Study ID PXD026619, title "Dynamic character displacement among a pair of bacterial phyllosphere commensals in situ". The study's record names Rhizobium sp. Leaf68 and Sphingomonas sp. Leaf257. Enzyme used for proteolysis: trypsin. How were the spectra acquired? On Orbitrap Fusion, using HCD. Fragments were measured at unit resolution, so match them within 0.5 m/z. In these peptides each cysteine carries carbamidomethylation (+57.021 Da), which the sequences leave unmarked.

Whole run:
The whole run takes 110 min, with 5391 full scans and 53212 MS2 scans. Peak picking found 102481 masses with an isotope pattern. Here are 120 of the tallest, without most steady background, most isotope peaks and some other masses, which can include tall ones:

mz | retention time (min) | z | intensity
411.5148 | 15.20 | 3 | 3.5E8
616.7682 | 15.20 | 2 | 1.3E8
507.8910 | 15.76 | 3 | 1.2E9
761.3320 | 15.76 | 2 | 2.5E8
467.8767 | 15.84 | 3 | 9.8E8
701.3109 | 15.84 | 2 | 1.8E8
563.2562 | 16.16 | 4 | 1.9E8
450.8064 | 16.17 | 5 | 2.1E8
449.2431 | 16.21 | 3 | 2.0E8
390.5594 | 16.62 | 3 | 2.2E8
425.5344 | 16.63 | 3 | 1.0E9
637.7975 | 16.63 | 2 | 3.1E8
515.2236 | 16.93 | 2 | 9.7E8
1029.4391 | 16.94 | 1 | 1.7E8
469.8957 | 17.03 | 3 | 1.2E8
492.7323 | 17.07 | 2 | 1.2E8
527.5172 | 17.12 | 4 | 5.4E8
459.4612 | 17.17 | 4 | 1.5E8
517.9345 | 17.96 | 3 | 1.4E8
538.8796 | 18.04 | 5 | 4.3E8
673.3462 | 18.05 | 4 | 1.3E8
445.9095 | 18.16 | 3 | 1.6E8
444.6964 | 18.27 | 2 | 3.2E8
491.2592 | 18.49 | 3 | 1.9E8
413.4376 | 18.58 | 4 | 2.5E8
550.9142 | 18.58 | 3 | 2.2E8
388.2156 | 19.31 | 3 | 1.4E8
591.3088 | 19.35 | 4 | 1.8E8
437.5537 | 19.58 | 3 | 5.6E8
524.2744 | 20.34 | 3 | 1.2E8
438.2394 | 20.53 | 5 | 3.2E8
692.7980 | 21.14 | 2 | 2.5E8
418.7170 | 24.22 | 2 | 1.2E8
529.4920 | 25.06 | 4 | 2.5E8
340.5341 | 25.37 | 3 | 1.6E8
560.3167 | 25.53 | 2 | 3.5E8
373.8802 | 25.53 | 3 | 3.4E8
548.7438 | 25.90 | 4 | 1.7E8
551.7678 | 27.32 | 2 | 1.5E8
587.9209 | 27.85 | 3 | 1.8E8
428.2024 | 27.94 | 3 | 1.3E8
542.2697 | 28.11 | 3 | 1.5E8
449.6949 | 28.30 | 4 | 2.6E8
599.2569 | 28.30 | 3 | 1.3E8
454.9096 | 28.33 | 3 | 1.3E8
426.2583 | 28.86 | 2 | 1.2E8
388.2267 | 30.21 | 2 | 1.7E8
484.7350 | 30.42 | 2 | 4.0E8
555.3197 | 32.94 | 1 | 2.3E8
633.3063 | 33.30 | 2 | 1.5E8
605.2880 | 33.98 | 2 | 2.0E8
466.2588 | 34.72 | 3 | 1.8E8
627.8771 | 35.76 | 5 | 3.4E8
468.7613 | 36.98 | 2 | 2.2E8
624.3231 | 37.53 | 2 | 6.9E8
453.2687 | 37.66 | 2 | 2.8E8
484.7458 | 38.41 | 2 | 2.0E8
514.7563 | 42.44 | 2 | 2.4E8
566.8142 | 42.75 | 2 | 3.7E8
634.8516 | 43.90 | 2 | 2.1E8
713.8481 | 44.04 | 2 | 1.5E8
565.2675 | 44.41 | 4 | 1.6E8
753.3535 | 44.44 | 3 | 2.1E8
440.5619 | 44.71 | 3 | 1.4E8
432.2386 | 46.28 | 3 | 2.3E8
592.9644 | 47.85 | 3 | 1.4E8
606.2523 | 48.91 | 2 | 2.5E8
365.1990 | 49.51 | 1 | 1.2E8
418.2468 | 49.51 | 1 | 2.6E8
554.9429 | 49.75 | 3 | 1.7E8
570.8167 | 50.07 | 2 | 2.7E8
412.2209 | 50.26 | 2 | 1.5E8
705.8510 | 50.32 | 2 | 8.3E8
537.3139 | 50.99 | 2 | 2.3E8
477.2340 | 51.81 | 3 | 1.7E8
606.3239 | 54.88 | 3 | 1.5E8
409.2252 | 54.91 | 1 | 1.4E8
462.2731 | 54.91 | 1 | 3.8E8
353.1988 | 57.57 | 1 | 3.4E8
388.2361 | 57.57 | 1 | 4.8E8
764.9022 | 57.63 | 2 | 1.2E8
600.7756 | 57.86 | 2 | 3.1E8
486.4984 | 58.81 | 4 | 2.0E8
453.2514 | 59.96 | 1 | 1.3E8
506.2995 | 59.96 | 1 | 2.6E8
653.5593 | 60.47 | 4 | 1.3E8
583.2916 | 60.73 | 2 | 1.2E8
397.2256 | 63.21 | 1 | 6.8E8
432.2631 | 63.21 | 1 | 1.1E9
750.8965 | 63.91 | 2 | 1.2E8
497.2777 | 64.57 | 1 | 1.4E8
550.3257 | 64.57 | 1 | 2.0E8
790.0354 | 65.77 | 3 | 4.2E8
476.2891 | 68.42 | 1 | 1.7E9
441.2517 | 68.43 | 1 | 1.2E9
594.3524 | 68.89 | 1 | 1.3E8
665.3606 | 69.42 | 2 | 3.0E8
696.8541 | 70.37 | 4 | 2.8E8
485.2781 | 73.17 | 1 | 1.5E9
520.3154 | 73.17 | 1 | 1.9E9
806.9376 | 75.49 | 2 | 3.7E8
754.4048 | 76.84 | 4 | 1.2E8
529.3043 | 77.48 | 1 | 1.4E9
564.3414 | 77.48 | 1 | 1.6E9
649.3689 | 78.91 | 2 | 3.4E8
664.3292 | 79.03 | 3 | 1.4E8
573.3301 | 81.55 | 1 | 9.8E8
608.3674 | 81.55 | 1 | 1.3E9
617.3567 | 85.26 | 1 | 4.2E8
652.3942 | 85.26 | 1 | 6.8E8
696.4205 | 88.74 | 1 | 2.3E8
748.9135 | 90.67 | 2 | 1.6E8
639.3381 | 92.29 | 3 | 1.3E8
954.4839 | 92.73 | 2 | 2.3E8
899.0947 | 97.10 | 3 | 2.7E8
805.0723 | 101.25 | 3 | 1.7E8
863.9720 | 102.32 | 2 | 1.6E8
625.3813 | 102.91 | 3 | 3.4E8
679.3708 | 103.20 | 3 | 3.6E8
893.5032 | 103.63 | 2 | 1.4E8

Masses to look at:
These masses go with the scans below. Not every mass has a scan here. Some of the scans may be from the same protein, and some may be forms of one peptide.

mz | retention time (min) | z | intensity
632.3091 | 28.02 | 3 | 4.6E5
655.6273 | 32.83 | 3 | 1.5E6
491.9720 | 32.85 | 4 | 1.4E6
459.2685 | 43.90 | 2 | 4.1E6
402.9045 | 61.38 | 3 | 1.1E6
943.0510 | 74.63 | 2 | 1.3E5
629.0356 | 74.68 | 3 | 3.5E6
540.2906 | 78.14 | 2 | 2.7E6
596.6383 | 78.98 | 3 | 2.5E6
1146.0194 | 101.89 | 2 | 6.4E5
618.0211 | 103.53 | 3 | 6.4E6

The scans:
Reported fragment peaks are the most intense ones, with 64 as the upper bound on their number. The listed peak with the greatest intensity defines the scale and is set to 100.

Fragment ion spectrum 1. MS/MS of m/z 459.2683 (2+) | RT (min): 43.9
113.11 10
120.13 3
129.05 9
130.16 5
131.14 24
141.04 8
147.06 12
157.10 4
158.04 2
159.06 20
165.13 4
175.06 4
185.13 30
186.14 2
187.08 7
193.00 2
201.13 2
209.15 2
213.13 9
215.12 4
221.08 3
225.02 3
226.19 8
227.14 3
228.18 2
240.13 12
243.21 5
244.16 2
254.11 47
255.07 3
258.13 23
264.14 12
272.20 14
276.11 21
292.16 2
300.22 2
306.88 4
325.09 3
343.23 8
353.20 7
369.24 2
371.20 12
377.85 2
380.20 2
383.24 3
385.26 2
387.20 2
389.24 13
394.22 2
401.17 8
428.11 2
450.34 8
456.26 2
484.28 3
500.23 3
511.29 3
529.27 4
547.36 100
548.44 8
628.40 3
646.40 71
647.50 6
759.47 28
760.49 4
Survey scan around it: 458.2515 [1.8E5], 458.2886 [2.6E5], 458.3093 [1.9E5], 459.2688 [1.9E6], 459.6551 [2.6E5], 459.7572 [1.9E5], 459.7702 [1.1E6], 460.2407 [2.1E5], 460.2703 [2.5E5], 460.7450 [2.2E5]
Identified fragments: 547.36 [y5+] | 646.40 [y6+] | 254.11 [b3-H2O+] | 759.47 [y7+] | 131.14 [a2+] | 258.13 [y2-H2O+] | 276.11 [y2+] | 159.06 [b2+] | 272.20 [b3+] | 389.24 [y3+] | 147.06 [y1+] | 371.20 [b4+] | 129.05 [y1-H2O+] | 141.04 [b2-H2O+] | 343.23 [a4+] | 548.44 [y5+ isotope] | 353.20 [b4-H2O+] | 647.50 [y6+ isotope] | 760.49 [y7+ isotope] | 511.29 [b6-H2O+] | 628.40 [y6-H2O+] | 380.20 [y7++]
Rank 1: GTLVSAIEK
Match confidence: 95%
Next best: none close
From: Class I SAM-dependent methyltransferase (N4G62_10395, A0ABU5LR85, Sphingomonas sanguinis)

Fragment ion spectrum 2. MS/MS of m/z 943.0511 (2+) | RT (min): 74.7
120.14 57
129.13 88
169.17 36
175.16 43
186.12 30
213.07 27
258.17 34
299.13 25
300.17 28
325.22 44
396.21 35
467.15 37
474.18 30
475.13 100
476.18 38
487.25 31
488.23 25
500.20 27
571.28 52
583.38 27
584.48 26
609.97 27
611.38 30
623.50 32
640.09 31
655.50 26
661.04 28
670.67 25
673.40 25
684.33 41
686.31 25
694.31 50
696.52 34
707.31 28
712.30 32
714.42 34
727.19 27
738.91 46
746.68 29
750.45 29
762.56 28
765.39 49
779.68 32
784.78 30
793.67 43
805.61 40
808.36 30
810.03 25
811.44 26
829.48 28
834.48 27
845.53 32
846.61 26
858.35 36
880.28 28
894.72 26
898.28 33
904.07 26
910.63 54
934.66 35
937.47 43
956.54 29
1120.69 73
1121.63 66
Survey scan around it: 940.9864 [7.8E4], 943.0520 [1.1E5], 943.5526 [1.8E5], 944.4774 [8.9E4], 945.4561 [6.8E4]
Identified fragments: 1120.69 [y10+] | 910.63 [y8+] | 571.28 [y5+] | 694.31 [b7+] | 765.39 [b8+] | 175.16 [y1+] | 684.33 [y6+] | 396.21 [b4+] | 623.50 [b6+] | 474.18 [y4+] | 834.48 [a9+] | 299.13 [b3+]
Rank 1: LGKPVQAAPLPELPGIER
Match confidence: 99%
Next best: none close
From: Class I SAM-dependent methyltransferase (N4G62_10395, A0ABU5LR85, Sphingomonas sanguinis)

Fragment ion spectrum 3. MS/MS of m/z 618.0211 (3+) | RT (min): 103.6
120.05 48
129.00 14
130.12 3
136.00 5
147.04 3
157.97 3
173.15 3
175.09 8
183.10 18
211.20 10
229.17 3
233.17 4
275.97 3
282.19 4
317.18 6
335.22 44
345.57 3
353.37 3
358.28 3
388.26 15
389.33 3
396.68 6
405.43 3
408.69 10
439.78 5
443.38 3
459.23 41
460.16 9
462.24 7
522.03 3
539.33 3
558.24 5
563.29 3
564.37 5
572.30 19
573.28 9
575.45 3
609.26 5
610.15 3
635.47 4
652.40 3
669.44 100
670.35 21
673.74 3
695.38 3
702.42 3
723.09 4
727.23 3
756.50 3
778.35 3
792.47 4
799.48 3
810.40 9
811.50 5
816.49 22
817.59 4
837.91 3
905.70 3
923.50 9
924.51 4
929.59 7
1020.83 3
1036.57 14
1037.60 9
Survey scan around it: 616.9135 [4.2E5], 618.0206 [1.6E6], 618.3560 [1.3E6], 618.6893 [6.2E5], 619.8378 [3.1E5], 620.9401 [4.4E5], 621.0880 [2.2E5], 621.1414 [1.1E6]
Identified fragments: 669.44 [y7+] | 120.05 [F immonium] | 335.22 [y7++] | 459.23 [y5+] | 816.49 [y8+] | 670.35 [y7+ isotope] | 572.30 [y6+] | 388.26 [y4+] | 1036.57 [b9+] | 408.69 [y8++] | 1037.60 [b9+ isotope] | 810.40 [b7+] | 923.50 [b8+] | 460.16 [y5+ isotope] | 573.28 [y6+ isotope] | 175.09 [y1+] | 929.59 [y9+] | 317.18 [y3+] | 136.00 [Y immonium] | 811.50 [b7+ isotope] | 609.26 [b5+] | 924.51 [b8+ isotope] | 817.59 [y8+ isotope] | 282.19 [b3-NH3+] | 792.47 [b7-H2O+] | 799.48 [y8-NH3+] | 389.33 [y4+ isotope] | 522.03 [y10++] | 652.40 [y7-NH3+]
Rank 1: KLGYFNSLLFPLAAAAR
Match confidence: 99%
Next best: none close
From: Class I SAM-dependent methyltransferase (N4G62_10395, A0ABU5LR85, Sphingomonas sanguinis)

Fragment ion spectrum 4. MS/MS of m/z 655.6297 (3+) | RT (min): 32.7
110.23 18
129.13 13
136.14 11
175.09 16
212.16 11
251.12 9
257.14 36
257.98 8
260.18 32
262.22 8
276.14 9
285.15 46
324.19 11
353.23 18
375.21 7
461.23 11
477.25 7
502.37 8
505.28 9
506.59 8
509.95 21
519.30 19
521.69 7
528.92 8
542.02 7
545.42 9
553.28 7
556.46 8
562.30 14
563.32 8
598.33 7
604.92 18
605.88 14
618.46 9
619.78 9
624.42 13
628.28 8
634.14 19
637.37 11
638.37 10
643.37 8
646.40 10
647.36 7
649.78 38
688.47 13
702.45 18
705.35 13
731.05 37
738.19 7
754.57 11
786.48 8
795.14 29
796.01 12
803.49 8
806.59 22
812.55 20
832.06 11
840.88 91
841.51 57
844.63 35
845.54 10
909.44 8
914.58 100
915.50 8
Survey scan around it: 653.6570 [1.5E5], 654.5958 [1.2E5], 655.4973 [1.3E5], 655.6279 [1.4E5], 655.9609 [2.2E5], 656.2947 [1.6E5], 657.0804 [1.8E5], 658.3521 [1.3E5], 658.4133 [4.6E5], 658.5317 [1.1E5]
Identified fragments: 914.58 [y17++] | 840.88 [y16++] | 285.15 [b2+] | 649.78 [precursor-H2O+++] | 731.05 [y14++] | 257.14 [a2+] | 260.18 [y4++] | 812.55 [y15++] | 519.30 [y4+] | 353.23 [y6++] | 702.45 [y13++] | 175.09 [y1+] | 562.30 [b5+] | 705.35 [y6+] | 136.14 [Y immonium] | 832.06 [y16-H2O++] | 324.19 [b3-H2O+] | 461.23 [y8++] | 505.28 [b4+] | 618.46 [y11++] | 542.02 [y15+++] | 477.25 [a4+]
Rank 1: HFGYGPAQGETDADMGRR
Match confidence: 99%
Next best: none close
From: LLM class flavin-dependent oxidoreductase (HKX05_06925, A0A7Y7QTW5, Sphingomonas sanguinis)

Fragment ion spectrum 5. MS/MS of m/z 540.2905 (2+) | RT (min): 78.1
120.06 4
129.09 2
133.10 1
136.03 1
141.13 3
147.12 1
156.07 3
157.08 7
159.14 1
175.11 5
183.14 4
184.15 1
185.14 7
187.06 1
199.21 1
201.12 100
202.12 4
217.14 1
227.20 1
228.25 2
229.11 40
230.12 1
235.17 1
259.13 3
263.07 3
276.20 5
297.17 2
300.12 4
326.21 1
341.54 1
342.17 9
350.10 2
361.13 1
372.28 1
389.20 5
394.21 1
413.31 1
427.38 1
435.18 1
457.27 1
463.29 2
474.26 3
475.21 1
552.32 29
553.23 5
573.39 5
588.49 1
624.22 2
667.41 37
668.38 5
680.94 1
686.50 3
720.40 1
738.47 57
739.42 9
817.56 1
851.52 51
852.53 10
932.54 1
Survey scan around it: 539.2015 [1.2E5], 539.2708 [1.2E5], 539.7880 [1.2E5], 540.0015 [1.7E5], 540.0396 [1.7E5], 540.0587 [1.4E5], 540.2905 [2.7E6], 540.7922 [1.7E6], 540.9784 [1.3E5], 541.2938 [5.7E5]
Identified fragments: 201.12 [a2+] | 738.47 [y6+] | 851.52 [y7+] | 229.11 [b2+] | 667.41 [y5+] | 552.32 [y4+] | 852.53 [y7+ isotope] | 342.17 [b3+] | 739.42 [y6+ isotope] | 157.08 [y1-H2O+] | 175.11 [y1+] | 553.23 [y4+ isotope] | 389.20 [y3+] | 668.38 [y5+ isotope] | 276.20 [y2+] | 259.13 [y2-NH3+]
Rank 1: DILADYLTR
Match confidence: 99%
Next best: none close
From: Class I SAM-dependent methyltransferase (N4G62_10395, A0ABU5LR85, Sphingomonas sanguinis)

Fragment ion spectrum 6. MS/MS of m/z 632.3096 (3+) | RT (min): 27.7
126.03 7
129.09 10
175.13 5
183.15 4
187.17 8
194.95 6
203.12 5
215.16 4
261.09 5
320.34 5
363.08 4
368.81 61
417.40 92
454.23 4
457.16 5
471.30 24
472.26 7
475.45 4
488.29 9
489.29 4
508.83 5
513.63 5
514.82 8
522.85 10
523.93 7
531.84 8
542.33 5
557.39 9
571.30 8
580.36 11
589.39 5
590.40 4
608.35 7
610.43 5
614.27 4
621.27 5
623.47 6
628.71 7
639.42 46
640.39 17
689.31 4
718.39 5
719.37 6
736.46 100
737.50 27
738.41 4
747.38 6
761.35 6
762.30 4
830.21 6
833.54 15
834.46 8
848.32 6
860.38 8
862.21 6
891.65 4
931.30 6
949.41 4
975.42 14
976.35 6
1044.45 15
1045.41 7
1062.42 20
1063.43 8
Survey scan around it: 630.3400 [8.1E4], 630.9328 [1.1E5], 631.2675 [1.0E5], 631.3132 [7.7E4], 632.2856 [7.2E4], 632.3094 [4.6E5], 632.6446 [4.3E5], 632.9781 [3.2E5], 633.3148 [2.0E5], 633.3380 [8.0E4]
Identified fragments: 736.46 [y7+] | 417.40 [y8++] | 368.81 [y7++] | 639.42 [y6+] | 737.50 [y7+ isotope] | 471.30 [y4+] | 1062.42 [b10+] | 640.39 [y6+ isotope] | 833.54 [y8+] | 1044.45 [b10-H2O+] | 975.42 [b9+] | 580.36 [b11++] | 129.09 [y1-H2O+] | 522.85 [b10-H2O++] | 488.29 [b9++] | 187.17 [a2+] | 571.30 [b11-H2O++] | 860.38 [b8+] | 1063.43 [b10+ isotope] | 834.46 [y8+ isotope] | 531.84 [b10++] | 472.26 [y4+ isotope] | 628.71 [b12++] | 719.37 [y7-NH3+] | 976.35 [b9+ isotope] | 761.35 [b15++] | 261.09 [y2+] | 542.33 [y5+] | 718.39 [y7-H2O+] | 215.16 [b2+] | 454.23 [y4-NH3+] | 891.65 [y17++]
Rank 1: ITGRDDSDDSPPPAPLNK
Match confidence: 80%
Next best: LTGRDDSDDSPPPAPLNK, 20%
Mass alone cannot separate the I and L versions.
From: Class I SAM-dependent methyltransferase (N4G62_10395, A0ABU5LR85, Sphingomonas sanguinis)

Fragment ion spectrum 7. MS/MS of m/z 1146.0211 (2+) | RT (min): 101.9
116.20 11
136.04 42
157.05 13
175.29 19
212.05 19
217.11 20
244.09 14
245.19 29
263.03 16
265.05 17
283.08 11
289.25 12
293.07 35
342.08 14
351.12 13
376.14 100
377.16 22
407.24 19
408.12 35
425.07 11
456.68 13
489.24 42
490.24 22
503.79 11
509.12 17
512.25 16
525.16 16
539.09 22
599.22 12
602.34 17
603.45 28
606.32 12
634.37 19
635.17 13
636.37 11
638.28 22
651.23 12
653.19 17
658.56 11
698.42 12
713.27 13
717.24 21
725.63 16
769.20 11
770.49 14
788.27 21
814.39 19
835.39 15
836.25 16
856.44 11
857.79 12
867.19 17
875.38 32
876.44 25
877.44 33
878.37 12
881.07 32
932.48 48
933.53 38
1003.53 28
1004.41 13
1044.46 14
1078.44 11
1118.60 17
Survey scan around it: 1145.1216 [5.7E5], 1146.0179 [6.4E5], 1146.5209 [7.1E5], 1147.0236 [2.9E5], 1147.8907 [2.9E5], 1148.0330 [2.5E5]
Identified fragments: 376.14 [y4+] | 932.48 [y10+] | 489.24 [y5+] | 293.07 [b2+] | 875.38 [y9+] | 1003.53 [y11+] | 377.16 [y4+ isotope] | 717.24 [y7+] | 788.27 [y8+] | 814.39 [b6+] | 407.24 [b3+] | 1118.60 [y12+] | 265.05 [a2+] | 602.34 [y6+] | 1044.46 [b8+] | 157.05 [y1-H2O+] | 1004.41 [y11+ isotope] | 289.25 [y3+] | 651.23 [b5+]
Rank 1: YENPFYMVEDAGSADLISGGR
Match confidence: 99%
Next best: none close
From: LLM class flavin-dependent oxidoreductase (HKX05_06925, A0A7Y7QTW5, Sphingomonas sanguinis)

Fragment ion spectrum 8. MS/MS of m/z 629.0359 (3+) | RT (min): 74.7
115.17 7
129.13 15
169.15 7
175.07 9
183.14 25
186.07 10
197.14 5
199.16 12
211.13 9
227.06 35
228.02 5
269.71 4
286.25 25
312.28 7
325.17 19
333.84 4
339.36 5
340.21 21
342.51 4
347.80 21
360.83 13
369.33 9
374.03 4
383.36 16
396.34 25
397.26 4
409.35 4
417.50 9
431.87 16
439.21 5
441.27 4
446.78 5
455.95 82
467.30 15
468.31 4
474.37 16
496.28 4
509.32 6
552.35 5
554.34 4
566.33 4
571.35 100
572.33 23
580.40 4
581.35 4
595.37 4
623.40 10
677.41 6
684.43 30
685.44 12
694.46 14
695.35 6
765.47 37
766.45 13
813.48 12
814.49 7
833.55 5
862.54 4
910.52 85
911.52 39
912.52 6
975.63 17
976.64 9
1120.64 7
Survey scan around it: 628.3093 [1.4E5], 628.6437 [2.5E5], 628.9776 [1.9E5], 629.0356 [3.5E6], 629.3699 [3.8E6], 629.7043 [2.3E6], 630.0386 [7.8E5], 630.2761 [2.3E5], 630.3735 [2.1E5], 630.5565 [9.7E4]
Same neutral mass as scan 2, in a different charge state and at about the same time. The peaks in common include scan 2's b7+, b8+, y1+, y4+, y5+, y6+, y8+ and y10+.
Identified fragments: 571.35 [y5+] | 910.52 [y8+] | 455.95 [y8++] | 911.52 [y8+ isotope] | 765.47 [b8+] | 684.43 [y6+] | 396.34 [b4+] | 286.25 [y5++ or y2-H2O+] | 572.33 [y5+ isotope] | 347.80 [b7++] | 975.63 [b10+] | 431.87 [b9++] | 383.36 [b8++] | 474.37 [y4+] | 694.46 [b7+] | 766.45 [b8+ isotope] | 813.48 [y7+] | 685.44 [y6+ isotope] | 623.40 [b6+] | 175.07 [y1+] | 976.64 [b10+ isotope] | 1120.64 [y10+] | 814.49 [y7+ isotope] | 312.28 [b6++] | 677.41 [b7-NH3+] | 695.35 [b7+ isotope] | 554.34 [y5-NH3+] | 862.54 [b9+] | 397.26 [b4+ isotope]
Rank 1: LGKPVQAAPLPELPGIER
Match confidence: 99%
Next best: none close
From: Class I SAM-dependent methyltransferase (N4G62_10395, A0ABU5LR85, Sphingomonas sanguinis)

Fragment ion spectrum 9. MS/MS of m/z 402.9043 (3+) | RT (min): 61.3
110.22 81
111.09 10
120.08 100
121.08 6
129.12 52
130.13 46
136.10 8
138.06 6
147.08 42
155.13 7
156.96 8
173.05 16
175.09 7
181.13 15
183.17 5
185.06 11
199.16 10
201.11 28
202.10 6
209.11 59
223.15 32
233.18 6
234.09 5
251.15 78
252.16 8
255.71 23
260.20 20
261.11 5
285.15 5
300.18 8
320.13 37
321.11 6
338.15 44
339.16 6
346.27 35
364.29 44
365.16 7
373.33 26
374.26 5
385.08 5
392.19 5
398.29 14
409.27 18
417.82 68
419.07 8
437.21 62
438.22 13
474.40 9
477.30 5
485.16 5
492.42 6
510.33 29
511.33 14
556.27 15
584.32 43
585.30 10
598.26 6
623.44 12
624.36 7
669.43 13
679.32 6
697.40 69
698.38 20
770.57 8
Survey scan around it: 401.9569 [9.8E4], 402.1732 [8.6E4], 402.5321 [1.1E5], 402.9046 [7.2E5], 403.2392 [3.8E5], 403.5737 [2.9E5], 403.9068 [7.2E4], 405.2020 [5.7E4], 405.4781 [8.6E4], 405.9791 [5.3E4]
Identified fragments: 120.08 [F immonium] | 110.22 [H immonium] | 697.40 [b6+] | 417.82 [b7++] | 437.21 [b4+] | 209.11 [b2+] | 129.12 [y1-H2O+] | 338.15 [b3+] | 584.32 [b5+] | 147.08 [y1+] | 320.13 [b3-H2O+] | 510.33 [y4+] | 373.33 [y3+] | 255.71 [y4++] | 260.20 [y2+] | 698.38 [b6+ isotope] | 181.13 [a2+] | 438.22 [b4+ isotope] | 623.44 [y5+] | 585.30 [b5+ isotope] | 474.40 [b8++] | 770.57 [y6+] | 679.32 [b6-H2O+] | 492.42 [y4-H2O+] | 374.26 [y3+ isotope]
Rank 1: HAEVFLHLLK
Match confidence: 99%
Next best: none close
From: LLM class flavin-dependent oxidoreductase (HKX05_06925, A0A7Y7QTW5, Sphingomonas sanguinis)

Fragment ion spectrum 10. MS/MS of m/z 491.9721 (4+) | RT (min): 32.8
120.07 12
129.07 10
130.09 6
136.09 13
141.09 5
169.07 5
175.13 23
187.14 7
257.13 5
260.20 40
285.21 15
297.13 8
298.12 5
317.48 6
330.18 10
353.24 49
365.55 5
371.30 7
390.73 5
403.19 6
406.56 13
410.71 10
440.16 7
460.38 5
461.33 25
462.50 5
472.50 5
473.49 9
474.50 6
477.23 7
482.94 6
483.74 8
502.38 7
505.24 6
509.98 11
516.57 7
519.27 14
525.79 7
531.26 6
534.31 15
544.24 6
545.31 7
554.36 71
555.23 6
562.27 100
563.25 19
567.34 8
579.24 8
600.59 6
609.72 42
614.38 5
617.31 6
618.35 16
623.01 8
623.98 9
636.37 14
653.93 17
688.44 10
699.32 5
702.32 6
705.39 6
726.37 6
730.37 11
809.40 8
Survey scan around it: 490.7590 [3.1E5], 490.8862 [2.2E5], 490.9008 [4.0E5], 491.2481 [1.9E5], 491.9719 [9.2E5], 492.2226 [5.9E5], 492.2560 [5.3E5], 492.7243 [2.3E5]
Same neutral mass as scan 4, at another charge and at about the same time. Shared peaks include scan 4's b5+, y1+, y4+, y4++, y6+, y6++, y8++ and y11++.
Identified fragments: 562.27 [b5+] | 554.36 [y10++] | 353.24 [y6++] | 260.20 [y4++] | 461.33 [y8++] | 175.13 [y1+] | 563.25 [b5+ isotope] | 653.93 [y12++] | 618.35 [y11++] | 285.21 [b2+] | 534.31 [a5+] | 519.27 [y4+] | 136.09 [Y immonium] | 120.07 [F immonium] | 730.37 [b7+] | 330.18 [b6++] | 688.44 [y6-NH3+] | 410.71 [y7++] | 525.79 [y9++] | 544.24 [b5-H2O+] | 617.31 [y5-NH3+] | 505.24 [b4+] | 705.39 [y6+] | 257.13 [a2+]
Rank 1: HFGYGPAQGETDADMGRR
Match confidence: 99%
Next best: none close
From: LLM class flavin-dependent oxidoreductase (HKX05_06925, A0A7Y7QTW5, Sphingomonas sanguinis)

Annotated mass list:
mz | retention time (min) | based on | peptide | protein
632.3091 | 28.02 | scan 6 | ITGRDDSDDSPPPAPLNK (I or L uncertain) | Class I SAM-dependent methyltransferase (A0ABU5LR85)
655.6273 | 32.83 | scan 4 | HFGYGPAQGETDADMGRR | LLM class flavin-dependent oxidoreductase (A0A7Y7QTW5)
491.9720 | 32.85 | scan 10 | HFGYGPAQGETDADMGRR | LLM class flavin-dependent oxidoreductase (A0A7Y7QTW5)
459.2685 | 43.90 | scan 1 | GTLVSAIEK | Class I SAM-dependent methyltransferase (A0ABU5LR85)
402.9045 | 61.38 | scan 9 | HAEVFLHLLK | LLM class flavin-dependent oxidoreductase (A0A7Y7QTW5)
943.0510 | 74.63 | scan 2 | LGKPVQAAPLPELPGIER | Class I SAM-dependent methyltransferase (A0ABU5LR85)
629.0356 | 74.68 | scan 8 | LGKPVQAAPLPELPGIER | Class I SAM-dependent methyltransferase (A0ABU5LR85)
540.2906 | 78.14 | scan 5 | DILADYLTR | Class I SAM-dependent methyltransferase (A0ABU5LR85)
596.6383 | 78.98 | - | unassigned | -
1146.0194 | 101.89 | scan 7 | YENPFYMVEDAGSADLISGGR | LLM class flavin-dependent oxidoreductase (A0A7Y7QTW5)
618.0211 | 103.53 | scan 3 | KLGYFNSLLFPLAAAAR | Class I SAM-dependent methyltransferase (A0ABU5LR85)

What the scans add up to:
- Scans 1, 2, 3, 5, 6 and 8: 5 peptides of Class I SAM-dependent methyltransferase (N4G62_10395, A0ABU5LR85, Sphingomonas sanguinis). These scans cover residues 24-32, 79-96, 158-166, 173-189 and 194-211 of its 242 residues.
- Scans 4, 7, 9 and 10: 3 peptides of LLM class flavin-dependent oxidoreductase (HKX05_06925, A0A7Y7QTW5, Sphingomonas sanguinis). These scans cover residues 84-104 and 123-150 of its 338 residues.